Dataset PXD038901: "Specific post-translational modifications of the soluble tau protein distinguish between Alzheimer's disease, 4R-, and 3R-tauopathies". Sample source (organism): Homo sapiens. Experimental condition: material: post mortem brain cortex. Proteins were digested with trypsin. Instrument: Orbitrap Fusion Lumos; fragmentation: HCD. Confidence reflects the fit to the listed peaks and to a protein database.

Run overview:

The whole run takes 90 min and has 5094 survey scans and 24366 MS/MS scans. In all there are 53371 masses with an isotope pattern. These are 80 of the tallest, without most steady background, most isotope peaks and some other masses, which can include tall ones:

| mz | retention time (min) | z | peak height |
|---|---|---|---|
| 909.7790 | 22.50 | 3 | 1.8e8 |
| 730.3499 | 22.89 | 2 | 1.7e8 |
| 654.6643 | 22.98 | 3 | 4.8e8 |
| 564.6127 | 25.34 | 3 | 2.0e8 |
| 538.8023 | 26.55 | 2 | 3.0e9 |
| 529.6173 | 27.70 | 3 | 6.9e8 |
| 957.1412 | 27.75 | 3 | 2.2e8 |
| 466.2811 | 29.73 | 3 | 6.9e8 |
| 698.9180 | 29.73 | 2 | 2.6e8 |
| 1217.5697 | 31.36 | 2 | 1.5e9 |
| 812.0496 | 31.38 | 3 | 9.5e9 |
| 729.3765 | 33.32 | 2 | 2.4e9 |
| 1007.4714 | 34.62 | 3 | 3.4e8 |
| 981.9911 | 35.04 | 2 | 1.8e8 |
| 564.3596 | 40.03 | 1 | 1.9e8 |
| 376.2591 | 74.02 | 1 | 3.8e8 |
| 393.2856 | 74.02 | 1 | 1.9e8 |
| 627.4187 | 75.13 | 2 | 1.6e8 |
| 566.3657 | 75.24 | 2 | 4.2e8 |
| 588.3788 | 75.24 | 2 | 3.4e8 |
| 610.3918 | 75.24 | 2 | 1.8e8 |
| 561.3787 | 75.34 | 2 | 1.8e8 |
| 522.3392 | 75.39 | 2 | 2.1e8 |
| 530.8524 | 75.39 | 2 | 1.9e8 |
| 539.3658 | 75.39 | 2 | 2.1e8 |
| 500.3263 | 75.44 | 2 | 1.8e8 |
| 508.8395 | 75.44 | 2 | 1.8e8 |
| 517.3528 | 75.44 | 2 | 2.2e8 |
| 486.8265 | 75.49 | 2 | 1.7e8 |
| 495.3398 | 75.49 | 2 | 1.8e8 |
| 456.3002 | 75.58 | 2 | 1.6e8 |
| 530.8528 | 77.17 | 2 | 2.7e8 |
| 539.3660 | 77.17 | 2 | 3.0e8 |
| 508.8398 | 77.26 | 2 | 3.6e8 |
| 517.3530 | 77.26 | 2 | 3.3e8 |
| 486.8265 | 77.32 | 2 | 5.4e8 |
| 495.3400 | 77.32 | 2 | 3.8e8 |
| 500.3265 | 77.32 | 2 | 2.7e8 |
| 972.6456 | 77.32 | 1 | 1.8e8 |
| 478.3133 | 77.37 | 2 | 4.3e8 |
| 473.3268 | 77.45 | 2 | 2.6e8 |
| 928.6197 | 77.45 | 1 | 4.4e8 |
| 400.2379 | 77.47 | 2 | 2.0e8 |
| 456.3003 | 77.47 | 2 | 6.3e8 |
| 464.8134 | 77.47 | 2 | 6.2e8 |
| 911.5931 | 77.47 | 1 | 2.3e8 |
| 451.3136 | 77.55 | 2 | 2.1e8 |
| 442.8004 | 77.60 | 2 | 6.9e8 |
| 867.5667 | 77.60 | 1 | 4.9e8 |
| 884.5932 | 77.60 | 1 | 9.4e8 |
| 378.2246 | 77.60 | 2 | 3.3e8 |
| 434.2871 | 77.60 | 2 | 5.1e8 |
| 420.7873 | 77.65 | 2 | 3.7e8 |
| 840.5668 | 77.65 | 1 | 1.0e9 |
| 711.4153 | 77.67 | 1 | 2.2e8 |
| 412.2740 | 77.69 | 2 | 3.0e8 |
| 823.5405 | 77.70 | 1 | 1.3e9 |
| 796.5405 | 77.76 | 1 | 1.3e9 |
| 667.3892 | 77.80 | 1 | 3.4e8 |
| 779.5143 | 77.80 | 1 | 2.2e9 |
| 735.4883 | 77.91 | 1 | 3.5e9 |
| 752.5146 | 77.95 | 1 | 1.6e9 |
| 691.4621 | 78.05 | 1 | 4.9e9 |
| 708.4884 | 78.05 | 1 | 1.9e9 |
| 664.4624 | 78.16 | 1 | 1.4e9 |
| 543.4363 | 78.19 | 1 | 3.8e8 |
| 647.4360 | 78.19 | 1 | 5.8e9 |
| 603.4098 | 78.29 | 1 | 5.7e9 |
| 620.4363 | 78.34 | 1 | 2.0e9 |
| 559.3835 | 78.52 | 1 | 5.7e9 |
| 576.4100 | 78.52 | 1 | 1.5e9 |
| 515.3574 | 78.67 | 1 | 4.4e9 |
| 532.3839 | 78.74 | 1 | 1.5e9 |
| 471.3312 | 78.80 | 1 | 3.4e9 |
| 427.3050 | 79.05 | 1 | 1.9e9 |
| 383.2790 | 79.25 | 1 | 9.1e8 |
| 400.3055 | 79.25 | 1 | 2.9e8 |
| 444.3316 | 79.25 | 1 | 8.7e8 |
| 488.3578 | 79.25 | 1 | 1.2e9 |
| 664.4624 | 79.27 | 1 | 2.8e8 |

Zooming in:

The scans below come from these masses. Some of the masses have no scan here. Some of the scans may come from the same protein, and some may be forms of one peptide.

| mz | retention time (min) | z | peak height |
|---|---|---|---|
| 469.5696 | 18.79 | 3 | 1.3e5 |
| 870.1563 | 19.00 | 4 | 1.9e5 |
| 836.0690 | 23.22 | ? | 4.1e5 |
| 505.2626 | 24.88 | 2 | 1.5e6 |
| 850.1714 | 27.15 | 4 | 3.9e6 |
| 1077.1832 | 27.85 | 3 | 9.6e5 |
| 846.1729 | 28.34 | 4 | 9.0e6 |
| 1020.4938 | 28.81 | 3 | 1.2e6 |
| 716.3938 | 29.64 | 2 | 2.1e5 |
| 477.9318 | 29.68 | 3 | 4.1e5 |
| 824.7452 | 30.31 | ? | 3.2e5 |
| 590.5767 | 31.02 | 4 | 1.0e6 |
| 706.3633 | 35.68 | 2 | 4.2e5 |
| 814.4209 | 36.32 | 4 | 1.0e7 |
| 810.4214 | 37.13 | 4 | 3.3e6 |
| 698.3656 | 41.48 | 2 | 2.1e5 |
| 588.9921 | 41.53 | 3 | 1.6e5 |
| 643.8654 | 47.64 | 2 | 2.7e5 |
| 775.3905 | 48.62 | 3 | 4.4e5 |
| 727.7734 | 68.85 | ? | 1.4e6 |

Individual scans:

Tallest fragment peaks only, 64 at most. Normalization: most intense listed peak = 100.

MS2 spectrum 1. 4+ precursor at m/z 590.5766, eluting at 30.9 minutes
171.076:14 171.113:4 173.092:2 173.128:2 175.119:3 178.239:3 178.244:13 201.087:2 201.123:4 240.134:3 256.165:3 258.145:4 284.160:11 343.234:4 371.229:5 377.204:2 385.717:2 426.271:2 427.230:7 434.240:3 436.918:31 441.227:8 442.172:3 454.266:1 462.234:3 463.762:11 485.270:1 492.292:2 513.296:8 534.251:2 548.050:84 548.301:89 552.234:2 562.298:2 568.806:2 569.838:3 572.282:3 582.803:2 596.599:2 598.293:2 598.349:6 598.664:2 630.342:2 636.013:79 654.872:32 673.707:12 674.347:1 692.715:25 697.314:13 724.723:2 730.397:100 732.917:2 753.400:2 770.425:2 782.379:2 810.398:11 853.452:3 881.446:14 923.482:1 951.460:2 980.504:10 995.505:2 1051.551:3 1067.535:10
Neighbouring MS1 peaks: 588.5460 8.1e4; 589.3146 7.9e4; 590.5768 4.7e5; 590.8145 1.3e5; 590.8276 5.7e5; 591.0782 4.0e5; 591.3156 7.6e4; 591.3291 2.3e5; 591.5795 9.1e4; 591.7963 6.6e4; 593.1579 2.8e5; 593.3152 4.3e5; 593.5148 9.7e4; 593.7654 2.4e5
Ranking:
#1 GLP(+15.99)GLP(+15.99)GRDGVP(+15.99)GLVGVP(+15.99)GRP(+15.99)GVR, 75%
#2 something else, 25%
Marked peaks:
175.12: y1 +R
770.43: y7
385.72: y7^2
463.76: y9^2 +GV
513.30: y10^2 +V
569.84: y11^2 +L
598.35: y12^2 +G
654.87: y13^2 +P(+15.99)
436.92: y13^3
732.92: y15^2 +GV
636.01: y19^3
673.71: y20^3 +L
692.72: y21^3 +G
730.40: y22^3 +P(+15.99)
548.05: y22^4
171.11: b2 +GL
284.16: b3 +P(+15.99)
454.27: b5 +GL
1051.55: b11
582.80: b12^2 +P(+15.99)
427.23: y4-17
753.40: y7-17
377.20: y7-17^2
256.17: a3
426.27: a5
171.08: internal-P(+15.99)G
598.29: internal-P(+15.99)GRDGV
548.30: y22^4 isotope

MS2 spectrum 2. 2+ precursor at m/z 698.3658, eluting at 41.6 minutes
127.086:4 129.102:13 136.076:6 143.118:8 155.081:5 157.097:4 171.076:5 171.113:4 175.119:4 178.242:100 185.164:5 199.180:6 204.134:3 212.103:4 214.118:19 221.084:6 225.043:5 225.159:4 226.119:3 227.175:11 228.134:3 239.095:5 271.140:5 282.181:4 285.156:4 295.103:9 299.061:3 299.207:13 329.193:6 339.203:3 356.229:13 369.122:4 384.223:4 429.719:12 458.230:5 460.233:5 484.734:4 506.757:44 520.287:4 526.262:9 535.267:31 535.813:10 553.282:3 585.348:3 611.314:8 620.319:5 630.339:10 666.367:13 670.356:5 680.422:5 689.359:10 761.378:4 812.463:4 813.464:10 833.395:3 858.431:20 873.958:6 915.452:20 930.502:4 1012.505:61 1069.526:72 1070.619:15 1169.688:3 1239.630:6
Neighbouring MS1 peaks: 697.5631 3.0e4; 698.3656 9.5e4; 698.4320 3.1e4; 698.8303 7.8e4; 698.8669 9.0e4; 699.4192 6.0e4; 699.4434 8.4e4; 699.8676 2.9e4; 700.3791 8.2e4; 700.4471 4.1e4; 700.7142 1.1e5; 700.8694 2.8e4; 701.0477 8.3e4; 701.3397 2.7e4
Ranking:
#1 GVGLGPGPMGLMGPR, 99%
Marked peaks:
175.12: y1 +R
329.19: y3 +GP
460.23: y4 +M
630.34: y6 +GL
761.38: y7 +M
858.43: y8 +P
429.72: y8^2
915.45: y9 +G
458.23: y9^2
1012.51: y10 +P
506.76: y10^2
1069.53: y11 +G
535.27: y11^2
1239.63: y13 +GL
620.32: y13^2
157.10: b2 +GV
214.12: b3 +G
384.22: b5 +LG
520.29: b7-18
129.10: a2
356.23: a5
689.36: precursor-18^2
127.09: internal-GP-28
143.12: internal-GL-28
155.08: internal-GP
171.11: internal-GL
212.10: internal-GPG
228.13: internal-GLG
553.28: internal-PGPMGL

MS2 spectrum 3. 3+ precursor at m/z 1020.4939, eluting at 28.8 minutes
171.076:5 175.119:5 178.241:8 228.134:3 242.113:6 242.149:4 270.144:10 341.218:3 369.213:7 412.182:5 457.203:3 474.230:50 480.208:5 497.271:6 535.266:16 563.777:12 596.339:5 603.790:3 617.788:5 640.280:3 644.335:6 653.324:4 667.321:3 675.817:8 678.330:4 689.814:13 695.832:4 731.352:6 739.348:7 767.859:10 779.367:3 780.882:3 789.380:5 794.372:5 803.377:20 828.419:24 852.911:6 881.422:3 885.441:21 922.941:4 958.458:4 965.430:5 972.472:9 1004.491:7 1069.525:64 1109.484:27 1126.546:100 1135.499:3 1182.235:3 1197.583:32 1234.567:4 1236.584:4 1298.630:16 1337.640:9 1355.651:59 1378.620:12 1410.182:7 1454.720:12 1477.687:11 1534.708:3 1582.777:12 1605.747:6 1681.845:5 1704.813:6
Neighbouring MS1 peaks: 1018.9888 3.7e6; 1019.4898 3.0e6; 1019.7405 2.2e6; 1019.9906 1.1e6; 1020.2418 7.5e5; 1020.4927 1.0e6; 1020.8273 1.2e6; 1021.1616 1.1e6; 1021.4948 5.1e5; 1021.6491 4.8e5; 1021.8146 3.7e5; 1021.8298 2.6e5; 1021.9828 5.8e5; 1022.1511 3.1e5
Ranking: none found

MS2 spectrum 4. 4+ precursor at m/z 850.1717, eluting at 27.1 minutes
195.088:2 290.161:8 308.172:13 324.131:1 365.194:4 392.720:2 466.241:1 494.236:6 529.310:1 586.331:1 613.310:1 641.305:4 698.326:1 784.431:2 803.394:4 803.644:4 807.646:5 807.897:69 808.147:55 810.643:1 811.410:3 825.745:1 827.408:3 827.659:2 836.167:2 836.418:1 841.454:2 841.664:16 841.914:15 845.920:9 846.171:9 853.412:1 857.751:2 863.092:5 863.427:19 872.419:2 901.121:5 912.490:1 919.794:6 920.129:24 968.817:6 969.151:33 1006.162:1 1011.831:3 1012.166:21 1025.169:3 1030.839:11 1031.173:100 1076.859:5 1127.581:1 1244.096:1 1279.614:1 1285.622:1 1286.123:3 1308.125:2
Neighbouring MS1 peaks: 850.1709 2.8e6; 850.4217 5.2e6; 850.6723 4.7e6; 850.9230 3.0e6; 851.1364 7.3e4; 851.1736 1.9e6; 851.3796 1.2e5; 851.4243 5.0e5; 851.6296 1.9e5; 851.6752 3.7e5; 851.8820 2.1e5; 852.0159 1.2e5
Ranking:
#1 GLHGEFGLP(+15.99)GP(+15.99)AGPRGERGPP(+15.99)GESGAAGPTGPIGSR, 10%
#2 GLHGEFGLP(+15.99)GPAGP(+15.99)RGERGPP(+15.99)GESGAAGPTGPIGSR, 10%
#3 GLHGEFGLP(+15.99)GPAGPRGERGP(+15.99)P(+15.99)GESGAAGPTGPIGSR, 10%
#4 something else, 70%
Positional isomers that this scan does not fully resolve.
Marked peaks under the best match:
529.31: y5
586.33: y6 +G
784.43: y8 +PT
392.72: y8^2
841.45: y9 +G
912.49: y10 +A
1127.58: y13 +SGA
863.09: y28^3
919.79: y30^3 +GL
968.82: y31^3 +F
1011.83: y32^3 +E
1030.84: y33^3 +G
807.65: y34^4 +H
308.17: b3 +GLH
365.19: b4 +G
494.24: b5 +E
641.31: b6 +F
698.33: b7 +G
811.41: b8 +L
1285.62: y28-17^2
290.16: b3-18
466.24: a5
613.31: a6
845.92: precursor-17^4
846.17: precursor-17^4 isotope
1286.12: y28-17^2 isotope

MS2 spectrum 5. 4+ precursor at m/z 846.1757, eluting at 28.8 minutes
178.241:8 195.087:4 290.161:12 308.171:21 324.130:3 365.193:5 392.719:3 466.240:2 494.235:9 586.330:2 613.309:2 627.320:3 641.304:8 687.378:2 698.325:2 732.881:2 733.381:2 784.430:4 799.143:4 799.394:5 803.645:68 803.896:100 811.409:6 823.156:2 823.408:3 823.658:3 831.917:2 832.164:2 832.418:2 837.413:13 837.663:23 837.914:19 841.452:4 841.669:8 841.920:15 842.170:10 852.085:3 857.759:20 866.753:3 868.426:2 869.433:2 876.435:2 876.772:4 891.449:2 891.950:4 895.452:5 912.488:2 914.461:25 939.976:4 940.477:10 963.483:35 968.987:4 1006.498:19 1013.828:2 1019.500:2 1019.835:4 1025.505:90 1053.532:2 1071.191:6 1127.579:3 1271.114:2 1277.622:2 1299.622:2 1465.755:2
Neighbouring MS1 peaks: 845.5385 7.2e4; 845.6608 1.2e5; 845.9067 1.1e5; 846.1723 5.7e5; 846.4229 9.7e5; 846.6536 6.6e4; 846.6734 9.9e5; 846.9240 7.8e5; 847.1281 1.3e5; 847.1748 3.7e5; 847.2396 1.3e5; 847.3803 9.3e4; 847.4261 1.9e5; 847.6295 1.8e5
Ranking:
#1 GLHGEFGLP(+15.99)GPAGPRGERGPP(+15.99)GESGAAGPTGPIGSR, 30%
#2 something else, 70%
Marked peaks:
586.33: y6
687.38: y7 +T
784.43: y8 +P
392.72: y8^2
841.45: y9 +G
912.49: y10 +A
1127.58: y13 +SGA
857.76: y28^3
895.45: y29^3 +L
914.46: y30^3 +G
963.48: y31^3 +F
1006.50: y32^3 +E
1025.51: y33^3 +G
1071.19: y34^3 +H
803.65: y34^4
831.92: y35^4 +L
308.17: b3 +GLH
365.19: b4 +G
494.24: b5 +E
641.30: b6 +F
698.33: b7 +G
811.41: b8 +L
823.41: b17^2
1271.11: b27^2
1299.62: b28^2 +G
866.75: b28^3
1277.62: y28-17^2
290.16: b3-18
466.24: a5
613.31: a6
841.67: precursor-18^4
841.92: precursor-17^4
195.09: internal-HG
324.13: internal-HGE
803.90: y34^4 isotope
832.16: y35^4 isotope
832.42: y35^4 2nd isotope
842.17: precursor-17^4 isotope

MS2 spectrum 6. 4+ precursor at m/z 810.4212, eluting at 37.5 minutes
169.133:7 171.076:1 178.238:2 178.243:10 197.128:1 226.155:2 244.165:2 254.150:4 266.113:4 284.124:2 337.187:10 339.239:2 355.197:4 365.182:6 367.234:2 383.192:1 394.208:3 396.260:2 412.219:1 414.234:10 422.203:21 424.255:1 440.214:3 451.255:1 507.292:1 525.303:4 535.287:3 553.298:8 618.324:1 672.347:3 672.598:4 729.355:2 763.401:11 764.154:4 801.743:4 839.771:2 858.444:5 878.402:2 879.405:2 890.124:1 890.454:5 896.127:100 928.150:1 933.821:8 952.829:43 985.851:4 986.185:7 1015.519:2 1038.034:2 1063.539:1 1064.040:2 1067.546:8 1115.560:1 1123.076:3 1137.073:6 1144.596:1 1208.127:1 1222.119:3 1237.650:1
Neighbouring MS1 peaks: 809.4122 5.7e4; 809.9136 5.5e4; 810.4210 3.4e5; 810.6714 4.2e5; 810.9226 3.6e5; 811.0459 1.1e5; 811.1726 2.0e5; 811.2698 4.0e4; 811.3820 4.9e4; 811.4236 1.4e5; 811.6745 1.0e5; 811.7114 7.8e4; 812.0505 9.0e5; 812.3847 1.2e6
Ranking:
#1 EGPVGLP(+15.99)GIDGRPGPIGPAGARGEP(+15.99)GNIGFP(+15.99)GPK, 35%
#2 something else, 65%
Marked peaks:
244.17: y2 +PK
414.23: y4 +P(+15.99)G
618.32: y6 +GF
1015.52: y10
1038.03: y22^2
1144.60: y24^2 +GR
763.40: y24^3
801.74: y25^3 +D
858.44: y27^3 +GI
896.13: y28^3 +P(+15.99)
933.82: y29^3 +L
952.83: y30^3 +G
985.85: y31^3 +V
284.12: b3 +EGP
383.19: b4 +V
440.21: b5 +G
553.30: b6 +L
226.16: y2-18
266.11: b3-18
365.18: b4-18
422.20: b5-18
535.29: b6-18
355.20: a4
412.22: a5
525.30: a6
169.13: internal-PV-28
171.08: internal-P(+15.99)G
197.13: internal-PV
254.15: internal-GPV
367.23: internal-PVGL
986.19: y31^3 isotope

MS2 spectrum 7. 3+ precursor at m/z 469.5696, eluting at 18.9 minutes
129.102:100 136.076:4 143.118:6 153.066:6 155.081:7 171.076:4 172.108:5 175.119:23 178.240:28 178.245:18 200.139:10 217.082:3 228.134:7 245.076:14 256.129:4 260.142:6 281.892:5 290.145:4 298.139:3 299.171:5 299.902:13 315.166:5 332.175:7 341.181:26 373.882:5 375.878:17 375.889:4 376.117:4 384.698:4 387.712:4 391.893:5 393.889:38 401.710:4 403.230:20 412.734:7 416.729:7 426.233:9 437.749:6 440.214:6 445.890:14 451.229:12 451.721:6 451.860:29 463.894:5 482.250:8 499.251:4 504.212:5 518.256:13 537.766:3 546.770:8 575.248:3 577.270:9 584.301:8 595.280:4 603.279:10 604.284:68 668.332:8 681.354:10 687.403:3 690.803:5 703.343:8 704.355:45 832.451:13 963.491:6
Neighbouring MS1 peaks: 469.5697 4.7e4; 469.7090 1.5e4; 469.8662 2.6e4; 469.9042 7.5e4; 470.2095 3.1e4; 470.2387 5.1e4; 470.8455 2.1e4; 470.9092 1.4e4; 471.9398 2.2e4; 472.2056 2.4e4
Ranking:
#1 AKDEMKVSDLDR, 99%
Marked peaks:
175.12: y1 +R
290.15: y2 +D
403.23: y3 +L
518.26: y4 +D
704.36: y6 +VS
832.45: y7 +K
416.73: y7^2
963.49: y8 +M
482.25: y8^2
546.77: y9^2 +E
604.28: y10^2 +D
668.33: y11^2 +K
445.89: y11^3
200.14: b2 +AK
315.17: b3 +D
575.25: b5 +EM
703.34: b6 +K
401.71: b7^2 +V
537.77: y9-18^2
595.28: y10-18^2
298.14: b3-17
463.89: precursor-17^3
376.12: internal-DEM
504.21: internal-KDEM

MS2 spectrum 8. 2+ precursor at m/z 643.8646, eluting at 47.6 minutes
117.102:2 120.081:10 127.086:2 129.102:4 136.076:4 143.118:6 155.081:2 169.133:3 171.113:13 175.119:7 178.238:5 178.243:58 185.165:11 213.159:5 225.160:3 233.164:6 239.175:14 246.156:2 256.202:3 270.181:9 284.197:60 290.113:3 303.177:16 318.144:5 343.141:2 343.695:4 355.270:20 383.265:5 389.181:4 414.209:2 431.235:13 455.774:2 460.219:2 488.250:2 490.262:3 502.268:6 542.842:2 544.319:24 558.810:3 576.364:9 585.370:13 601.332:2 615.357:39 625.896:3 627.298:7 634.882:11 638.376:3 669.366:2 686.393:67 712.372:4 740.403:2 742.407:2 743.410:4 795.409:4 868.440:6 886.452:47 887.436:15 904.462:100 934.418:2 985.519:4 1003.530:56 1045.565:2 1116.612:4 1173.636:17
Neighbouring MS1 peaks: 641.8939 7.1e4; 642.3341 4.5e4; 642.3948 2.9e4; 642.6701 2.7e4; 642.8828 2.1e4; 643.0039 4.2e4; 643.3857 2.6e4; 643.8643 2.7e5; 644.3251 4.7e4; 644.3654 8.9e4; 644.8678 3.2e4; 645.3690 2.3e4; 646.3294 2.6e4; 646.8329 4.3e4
Ranking:
#1 LGLLMGTGAQGLR, 35%
#2 something else, 65%
Marked peaks:
175.12: y1 +R
544.32: y5
601.33: y6 +G
1003.53: y10
502.27: y10^2
1116.61: y11 +L
558.81: y11^2
1173.64: y12 +G
171.11: b2 +LG
284.20: b3 +L
686.39: b7
743.41: b8 +G
985.52: y10-18
143.12: a2
256.20: a3

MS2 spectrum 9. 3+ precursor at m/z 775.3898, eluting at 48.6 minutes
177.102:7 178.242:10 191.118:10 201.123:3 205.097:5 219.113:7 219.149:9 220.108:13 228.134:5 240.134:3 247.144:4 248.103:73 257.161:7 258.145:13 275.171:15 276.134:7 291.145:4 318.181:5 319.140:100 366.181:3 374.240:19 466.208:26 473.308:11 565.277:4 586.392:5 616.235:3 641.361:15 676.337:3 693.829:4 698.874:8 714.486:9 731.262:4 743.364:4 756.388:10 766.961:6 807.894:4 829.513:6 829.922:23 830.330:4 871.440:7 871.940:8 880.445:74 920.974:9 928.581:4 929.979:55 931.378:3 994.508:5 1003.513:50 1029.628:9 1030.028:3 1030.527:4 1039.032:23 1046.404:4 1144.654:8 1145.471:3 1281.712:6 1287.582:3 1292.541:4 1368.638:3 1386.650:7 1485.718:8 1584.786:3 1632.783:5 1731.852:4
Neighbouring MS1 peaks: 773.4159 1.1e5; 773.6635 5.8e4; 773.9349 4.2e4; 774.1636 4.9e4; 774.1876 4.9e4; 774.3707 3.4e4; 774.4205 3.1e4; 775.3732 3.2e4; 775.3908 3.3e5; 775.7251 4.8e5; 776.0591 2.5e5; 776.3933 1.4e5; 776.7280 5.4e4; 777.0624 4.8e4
Ranking:
#1 (+43.01)-GFAFVTFDDHDTVDKIVVQK, 85%
#2 something else, 15%
Marked peaks:
275.17: y2 +QK
374.24: y3 +V
473.31: y4 +V
586.39: y5 +I
714.49: y6 +K
829.51: y7 +D
928.58: y8 +V
1029.63: y9 +T
1144.65: y10 +D
1281.71: y11 +H
641.36: y11^2
698.87: y12^2 +D
756.39: y13^2 +D
829.92: y14^2 +F
880.45: y15^2 +T
929.98: y16^2 +V
1003.51: y17^2 +F
1039.03: y18^2 +A
248.10: b2 +(+43.01)-GF
319.14: b3 +A
466.21: b4 +F
565.28: b5 +V
257.16: y2-18
258.15: y2-17
871.44: y15-18^2
871.94: y15-17^2
920.97: y16-18^2
994.51: y17-18^2
1030.03: y18-18^2
1030.53: y18-17^2
220.11: a2
291.15: a3
191.12: internal-FA-28
201.12: internal-VT
219.11: internal-FA
219.15: internal-FV-28
228.13: internal-VQ
247.14: internal-FV
318.18: internal-AFV
366.18: internal-FAF

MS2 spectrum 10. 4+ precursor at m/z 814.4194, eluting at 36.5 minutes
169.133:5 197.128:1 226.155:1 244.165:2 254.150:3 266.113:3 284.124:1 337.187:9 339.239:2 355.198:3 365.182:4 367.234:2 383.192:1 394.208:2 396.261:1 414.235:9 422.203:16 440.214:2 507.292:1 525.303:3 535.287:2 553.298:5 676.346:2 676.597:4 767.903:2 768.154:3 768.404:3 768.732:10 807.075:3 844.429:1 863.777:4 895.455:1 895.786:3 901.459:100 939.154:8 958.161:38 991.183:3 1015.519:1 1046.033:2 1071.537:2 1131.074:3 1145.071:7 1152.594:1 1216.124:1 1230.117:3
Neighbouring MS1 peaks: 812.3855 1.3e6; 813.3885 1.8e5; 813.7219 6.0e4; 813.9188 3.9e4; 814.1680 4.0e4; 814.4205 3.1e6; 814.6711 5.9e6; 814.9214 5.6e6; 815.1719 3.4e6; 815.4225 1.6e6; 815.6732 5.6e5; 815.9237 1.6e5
Ranking:
#1 EGPVGLP(+15.99)GIDGRP(+15.99)GPIGPAGARGEP(+15.99)GNIGFP(+15.99)GPK, 30%
#2 something else, 70%
Marked peaks:
244.17: y2 +PK
414.24: y4 +P(+15.99)G
1015.52: y10
1046.03: y22^2
1152.59: y24^2 +GR
768.73: y24^3
807.08: y25^3 +D
863.78: y27^3 +GI
901.46: y28^3 +P(+15.99)
939.15: y29^3 +L
958.16: y30^3 +G
991.18: y31^3 +V
767.90: y32^4 +P
284.12: b3 +EGP
383.19: b4 +V
440.21: b5 +G
553.30: b6 +L
226.16: y2-18
266.11: b3-18
365.18: b4-18
422.20: b5-18
535.29: b6-18
355.20: a4
525.30: a6
169.13: internal-PV-28
197.13: internal-PV
254.15: internal-GPV
367.23: internal-PVGL
768.15: y32^4 isotope
768.40: y32^4 2nd isotope

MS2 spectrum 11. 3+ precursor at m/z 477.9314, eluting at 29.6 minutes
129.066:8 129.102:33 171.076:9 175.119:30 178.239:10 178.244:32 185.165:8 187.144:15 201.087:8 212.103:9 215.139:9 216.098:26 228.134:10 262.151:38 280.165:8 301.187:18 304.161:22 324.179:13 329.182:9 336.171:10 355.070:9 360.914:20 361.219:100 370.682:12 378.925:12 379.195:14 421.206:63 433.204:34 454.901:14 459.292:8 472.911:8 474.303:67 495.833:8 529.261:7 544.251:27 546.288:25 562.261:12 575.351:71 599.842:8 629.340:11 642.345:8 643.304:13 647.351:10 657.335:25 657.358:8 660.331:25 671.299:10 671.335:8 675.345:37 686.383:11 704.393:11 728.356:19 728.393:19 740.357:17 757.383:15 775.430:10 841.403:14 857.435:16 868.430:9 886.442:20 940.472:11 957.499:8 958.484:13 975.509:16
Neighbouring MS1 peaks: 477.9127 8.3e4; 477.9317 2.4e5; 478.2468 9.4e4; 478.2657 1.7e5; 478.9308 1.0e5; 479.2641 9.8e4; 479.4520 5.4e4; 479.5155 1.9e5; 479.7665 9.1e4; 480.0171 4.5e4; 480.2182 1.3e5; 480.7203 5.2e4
Ranking:
#1 TNLKAEAETLVSR, 99%
Marked peaks:
175.12: y1 +R
262.15: y2 +S
361.22: y3 +V
474.30: y4 +L
575.35: y5 +T
704.39: y6 +E
775.43: y7 +A
975.51: y9 +AE
216.10: b2 +TN
329.18: b3 +L
657.36: b6 +KAE
728.39: b7 +A
857.44: b8 +E
958.48: b9 +T
629.34: b12^2 +LVS
686.38: y6-18
957.50: y9-18
599.84: y11-18^2
940.47: b9-18
301.19: a3
187.14: internal-TL-28
201.09: internal-AE
215.14: internal-TL
228.13: internal-NL
Another precursor seems to contribute: EFRELPNIEER [z=3] - y2 304.16, y3 433.20, y4 546.29, b4 562.26, y5 660.33, b5 675.35, y6 757.38, b7 886.44

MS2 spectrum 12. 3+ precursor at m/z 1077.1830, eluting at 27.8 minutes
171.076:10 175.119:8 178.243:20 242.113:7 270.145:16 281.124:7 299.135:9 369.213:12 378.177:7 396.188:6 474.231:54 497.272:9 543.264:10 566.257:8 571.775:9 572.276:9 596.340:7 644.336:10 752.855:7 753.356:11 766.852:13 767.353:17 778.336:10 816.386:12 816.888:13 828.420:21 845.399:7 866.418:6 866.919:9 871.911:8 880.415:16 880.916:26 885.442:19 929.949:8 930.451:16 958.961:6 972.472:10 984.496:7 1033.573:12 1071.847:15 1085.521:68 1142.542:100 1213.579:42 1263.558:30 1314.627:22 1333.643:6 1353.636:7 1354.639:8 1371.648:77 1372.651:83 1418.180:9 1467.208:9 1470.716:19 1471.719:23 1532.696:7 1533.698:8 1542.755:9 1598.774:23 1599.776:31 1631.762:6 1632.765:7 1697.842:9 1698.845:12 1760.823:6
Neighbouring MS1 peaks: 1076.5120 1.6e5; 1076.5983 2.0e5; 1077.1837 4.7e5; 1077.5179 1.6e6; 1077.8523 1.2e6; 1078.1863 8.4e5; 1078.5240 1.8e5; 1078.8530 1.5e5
Ranking:
#1 GPSGPP(+15.99)GPDGNKGEP(+15.99)GVVGAVGTAGP(+15.99)SGPSGLP(+15.99)GER, 75%
#2 something else, 25%
Marked peaks:
175.12: y1 +R
474.23: y4 +P(+15.99)GE
644.34: y6 +GL
828.42: y8 +PS
885.44: y9 +G
972.47: y10 +S
1085.52: y11 +P(+15.99)
543.26: y11^2
1142.54: y12 +G
571.78: y12^2
1213.58: y13 +A
1314.63: y14 +T
1371.65: y15 +G
1470.72: y16 +V
1598.77: y18 +GA
1697.84: y19 +V
242.11: b3 +GPS
299.14: b4 +G
396.19: b5 +P
566.26: b7 +P(+15.99)G
778.34: b9 +PD
1263.56: b14
1532.70: b17 +P(+15.99)GV
766.85: b17^2
1631.76: b18 +V
816.39: b18^2
880.42: b20^2 +GA
929.95: b21^2 +V
1353.64: y15-18
281.12: b4-18
378.18: b5-18
171.08: internal-P(+15.99)G
270.15: internal-P(+15.99)GV
369.21: internal-P(+15.99)GVV
497.27: internal-P(+15.99)GVVGA
572.28: y12^2 isotope
767.35: b17^2 isotope
816.89: b18^2 isotope
880.92: b20^2 isotope
930.45: b21^2 isotope
1354.64: y15-18 isotope
1372.65: y15 isotope
1471.72: y16 isotope
1533.70: b17 isotope
1599.78: y18 isotope
1632.77: b18 isotope
1698.85: y19 isotope

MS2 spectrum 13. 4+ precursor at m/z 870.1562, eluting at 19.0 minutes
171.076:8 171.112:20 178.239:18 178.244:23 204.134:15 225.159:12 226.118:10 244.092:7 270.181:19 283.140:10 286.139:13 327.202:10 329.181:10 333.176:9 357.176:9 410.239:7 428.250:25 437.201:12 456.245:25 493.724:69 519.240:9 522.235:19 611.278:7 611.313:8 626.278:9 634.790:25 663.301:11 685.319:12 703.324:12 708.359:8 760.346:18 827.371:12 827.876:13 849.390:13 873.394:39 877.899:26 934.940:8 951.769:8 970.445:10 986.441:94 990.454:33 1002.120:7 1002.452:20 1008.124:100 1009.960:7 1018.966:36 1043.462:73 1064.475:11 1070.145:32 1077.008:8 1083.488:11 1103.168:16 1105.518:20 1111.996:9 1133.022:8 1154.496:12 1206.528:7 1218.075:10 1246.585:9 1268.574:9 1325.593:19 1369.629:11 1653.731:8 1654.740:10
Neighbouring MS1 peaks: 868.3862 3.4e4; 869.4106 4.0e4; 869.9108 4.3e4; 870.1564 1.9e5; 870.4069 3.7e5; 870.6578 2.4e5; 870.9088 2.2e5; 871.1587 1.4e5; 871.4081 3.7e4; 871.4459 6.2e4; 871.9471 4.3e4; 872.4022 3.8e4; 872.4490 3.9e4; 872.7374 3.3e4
Ranking:
#1 GLVGEP(+15.99)GPAGSKGESGNKGEP(+15.99)GSAGPQGP(+15.99)P(+15.99)GPSGEEGK, 35%
#2 something else, 65%
Marked peaks:
204.13: y2 +GK
333.18: y3 +E
519.24: y5 +GE
703.32: y7 +PS
760.35: y8 +G
873.39: y9 +P(+15.99)
437.20: y9^2
986.44: y10 +P(+15.99)
493.72: y10^2
1043.46: y11 +G
522.24: y11^2
1268.57: y13 +PQ
634.79: y13^2
1325.59: y14 +G
663.30: y14^2
1653.73: y18
827.37: y18^2
1206.53: y26^2
970.45: y32^3
1008.12: y33^3 +P(+15.99)
1070.15: y35^3 +GE
1103.17: y36^3 +V
171.11: b2 +GL
270.18: b3 +V
327.20: b4 +G
456.25: b5 +E
1077.01: b24^2
1105.52: b25^2 +G
1218.08: b27^2 +PQ
1246.59: b28^2 +G
685.32: y7-18
1154.50: y12-17
626.28: y13-17^2
428.25: a5
171.08: internal-P(+15.99)G
226.12: internal-PQ
283.14: internal-GPQ
286.14: internal-VGE
827.88: y18^2 isotope
1654.74: y18 isotope

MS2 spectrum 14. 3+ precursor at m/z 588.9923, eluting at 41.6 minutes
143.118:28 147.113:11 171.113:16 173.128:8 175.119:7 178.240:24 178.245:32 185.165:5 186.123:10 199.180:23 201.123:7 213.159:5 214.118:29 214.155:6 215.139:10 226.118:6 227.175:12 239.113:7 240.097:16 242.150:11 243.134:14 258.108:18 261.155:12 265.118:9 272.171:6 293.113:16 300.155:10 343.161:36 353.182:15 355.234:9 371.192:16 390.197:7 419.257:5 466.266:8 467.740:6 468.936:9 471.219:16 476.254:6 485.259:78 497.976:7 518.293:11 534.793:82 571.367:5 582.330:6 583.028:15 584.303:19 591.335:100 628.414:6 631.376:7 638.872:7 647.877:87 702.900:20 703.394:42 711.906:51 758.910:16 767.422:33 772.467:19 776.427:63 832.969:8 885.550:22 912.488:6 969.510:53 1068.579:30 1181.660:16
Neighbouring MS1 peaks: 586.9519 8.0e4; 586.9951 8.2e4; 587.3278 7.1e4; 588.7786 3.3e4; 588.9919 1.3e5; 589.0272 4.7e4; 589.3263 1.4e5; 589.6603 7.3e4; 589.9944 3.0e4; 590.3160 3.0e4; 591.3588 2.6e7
Ranking:
#1 (+43.01)-GLEQLLVGGSHLKENK, 85%
#2 something else, 15%
Marked peaks:
147.11: y1 +K
261.16: y2 +N
390.20: y3 +E
518.29: y4 +K
631.38: y5 +L
912.49: y8 +GSH
969.51: y9 +G
485.26: y9^2
1068.58: y10 +V
534.79: y10^2
1181.66: y11 +L
591.34: y11^2
647.88: y12^2 +L
711.91: y13^2 +Q
776.43: y14^2 +E
832.97: y15^2 +L
214.12: b2 +(+43.01)-GL
343.16: b3 +E
471.22: b4 +Q
584.30: b5 +L
476.25: y9-18^2
582.33: y11-18^2
638.87: y12-18^2
702.90: y13-18^2
703.39: y13-17^2
767.42: y14-18^2
186.12: a2
185.17: internal-LV-28
199.18: internal-LL-28
213.16: internal-LV
214.16: internal-QL-28
215.14: internal-LE-28
227.18: internal-LL
240.10: internal-EQ-18
242.15: internal-QL
243.13: internal-LE
258.11: internal-EQ
353.18: internal-LEQ-18
355.23: internal-QLL
371.19: internal-LEQ

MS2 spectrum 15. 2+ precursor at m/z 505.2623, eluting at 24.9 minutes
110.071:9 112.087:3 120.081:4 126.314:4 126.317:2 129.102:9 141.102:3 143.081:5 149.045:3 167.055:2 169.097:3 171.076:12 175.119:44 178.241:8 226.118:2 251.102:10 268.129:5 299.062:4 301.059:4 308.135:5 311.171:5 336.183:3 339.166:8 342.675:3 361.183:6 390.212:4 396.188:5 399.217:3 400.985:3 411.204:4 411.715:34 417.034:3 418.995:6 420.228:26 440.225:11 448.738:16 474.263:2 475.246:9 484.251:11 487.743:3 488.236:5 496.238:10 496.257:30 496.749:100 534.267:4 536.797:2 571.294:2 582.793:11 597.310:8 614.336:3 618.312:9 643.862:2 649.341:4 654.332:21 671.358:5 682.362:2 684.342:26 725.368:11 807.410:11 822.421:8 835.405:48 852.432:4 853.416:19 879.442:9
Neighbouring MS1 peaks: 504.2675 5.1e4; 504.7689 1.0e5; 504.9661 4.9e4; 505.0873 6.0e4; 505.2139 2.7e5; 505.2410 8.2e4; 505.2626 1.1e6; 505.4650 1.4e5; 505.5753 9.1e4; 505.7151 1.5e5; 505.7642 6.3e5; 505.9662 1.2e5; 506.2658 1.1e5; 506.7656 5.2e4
Ranking:
#1 (+43.01)-IFGLM(+15.99)VDR, 70%
#2 something else, 30%
Marked peaks:
175.12: y1 +R
649.34: y5
853.42: y7 +FG
361.18: b3 +(+43.01)-IFG
474.26: b4 +L
835.41: b7 +M(+15.99)VD
129.10: a1
496.26: precursor-18^2
496.75: precursor-17^2
112.09: imm R-17
120.08: imm F

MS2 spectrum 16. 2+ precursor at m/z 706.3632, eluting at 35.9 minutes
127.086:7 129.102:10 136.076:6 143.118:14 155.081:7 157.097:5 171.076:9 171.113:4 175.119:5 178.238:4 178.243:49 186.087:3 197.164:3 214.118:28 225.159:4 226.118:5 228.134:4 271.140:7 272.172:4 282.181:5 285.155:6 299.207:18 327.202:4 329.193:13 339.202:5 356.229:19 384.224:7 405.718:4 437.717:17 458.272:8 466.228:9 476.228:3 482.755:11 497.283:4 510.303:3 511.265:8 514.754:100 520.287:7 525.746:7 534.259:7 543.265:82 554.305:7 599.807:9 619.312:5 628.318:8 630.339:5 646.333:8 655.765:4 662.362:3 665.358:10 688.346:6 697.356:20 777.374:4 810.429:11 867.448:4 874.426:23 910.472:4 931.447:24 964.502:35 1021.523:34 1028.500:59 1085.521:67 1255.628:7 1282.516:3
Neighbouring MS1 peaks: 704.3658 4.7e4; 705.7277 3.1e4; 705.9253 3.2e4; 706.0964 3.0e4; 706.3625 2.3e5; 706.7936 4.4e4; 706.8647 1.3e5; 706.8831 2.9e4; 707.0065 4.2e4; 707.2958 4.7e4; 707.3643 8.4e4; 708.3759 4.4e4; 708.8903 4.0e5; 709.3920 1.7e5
Compared with scan 2, the neutral mass is about 15.99 Da heavier. Shared peaks include scan 2's b2, b3, b5, y1 and y3. Moved by the same mass, divided by the ion's charge: scan 2's y4 to 476.23, y6 to 646.33, y7 to 777.37, y8 to 874.43, y8^2 to 437.72.
Ranking:
#1 GVGLGPGPMGLM(+15.99)GPR, 90%
#2 GVGLGPGPM(+15.99)GLMGPR, 5%
Positional isomers that this scan does not fully resolve.
Marked peaks under the best match:
175.12: y1 +R
272.17: y2 +P
329.19: y3 +G
476.23: y4 +M(+15.99)
646.33: y6 +GL
777.37: y7 +M
874.43: y8 +P
437.72: y8^2
931.45: y9 +G
466.23: y9^2
1028.50: y10 +P
514.75: y10^2
1085.52: y11 +G
543.27: y11^2
599.81: y12^2 +L
1255.63: y13 +G
628.32: y13^2
157.10: b2 +GV
214.12: b3 +G
327.20: b4 +L
384.22: b5 +G
810.43: y8-64
405.72: y8-64^2
867.45: y9-64
964.50: y10-64
482.76: y10-64^2
1021.52: y11-64
511.27: y11-64^2
520.29: b7-18
129.10: a2
299.21: a4
356.23: a5
697.36: precursor-18^2
127.09: internal-GP-28
143.12: internal-GL-28
155.08: internal-GP
171.11: internal-GL
228.13: internal-GLG

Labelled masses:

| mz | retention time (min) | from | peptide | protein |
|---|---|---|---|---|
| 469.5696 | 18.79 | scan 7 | AKDEMKVSDLDR | LAMC1 |
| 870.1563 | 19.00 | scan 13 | GLVGEP(+15.99)GPAGSKGESGNKGEP(+15.99)GSAGPQGP(+15.99)P(+15.99)GPSGEEGK (only a guess) | COL1A2, if the peptide is right |
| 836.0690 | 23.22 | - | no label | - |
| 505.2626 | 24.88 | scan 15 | (+43.01)-IFGLM(+15.99)VDR (uncertain) | ANK2, if the peptide is right |
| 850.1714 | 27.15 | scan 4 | GLHGEFGLP(+15.99)GP(+15.99)AGPRGERGPP(+15.99)GESGAAGPTGPIGSR (only a guess) | COL1A2, if the peptide is right |
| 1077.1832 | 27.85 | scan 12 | GPSGPP(+15.99)GPDGNKGEP(+15.99)GVVGAVGTAGP(+15.99)SGPSGLP(+15.99)GER (uncertain) | COL1A2, if the peptide is right |
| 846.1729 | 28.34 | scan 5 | GLHGEFGLP(+15.99)GPAGPRGERGPP(+15.99)GESGAAGPTGPIGSR (only a guess) | COL1A2, if the peptide is right |
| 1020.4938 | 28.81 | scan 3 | no label | - |
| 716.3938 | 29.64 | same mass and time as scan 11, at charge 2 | TNLKAEAETLVSR | CHDH |
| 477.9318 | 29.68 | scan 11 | TNLKAEAETLVSR | CHDH |
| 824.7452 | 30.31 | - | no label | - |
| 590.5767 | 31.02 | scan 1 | GLP(+15.99)GLP(+15.99)GRDGVP(+15.99)GLVGVP(+15.99)GRP(+15.99)GVR (uncertain) | COL21A1, if the peptide is right |
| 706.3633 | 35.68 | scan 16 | GVGLGPGPMGLM(+15.99)GPR (site uncertain) | COL1A2 |
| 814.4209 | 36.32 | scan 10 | EGPVGLP(+15.99)GIDGRP(+15.99)GPIGPAGARGEP(+15.99)GNIGFP(+15.99)GPK (only a guess) | COL1A2, if the peptide is right |
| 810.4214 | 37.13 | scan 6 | EGPVGLP(+15.99)GIDGRPGPIGPAGARGEP(+15.99)GNIGFP(+15.99)GPK (only a guess) | COL1A2, if the peptide is right |
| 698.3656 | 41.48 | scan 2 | GVGLGPGPMGLMGPR | COL1A2 |
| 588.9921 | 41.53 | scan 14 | (+43.01)-GLEQLLVGGSHLKENK | COL6A1 |
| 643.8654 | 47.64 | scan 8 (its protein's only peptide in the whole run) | LGLLMGTGAQGLR (only a guess) | ANAPC2, if the peptide is right (rests on one peptide) |
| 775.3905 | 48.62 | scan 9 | (+43.01)-GFAFVTFDDHDTVDKIVVQK | HNRNPA3 |
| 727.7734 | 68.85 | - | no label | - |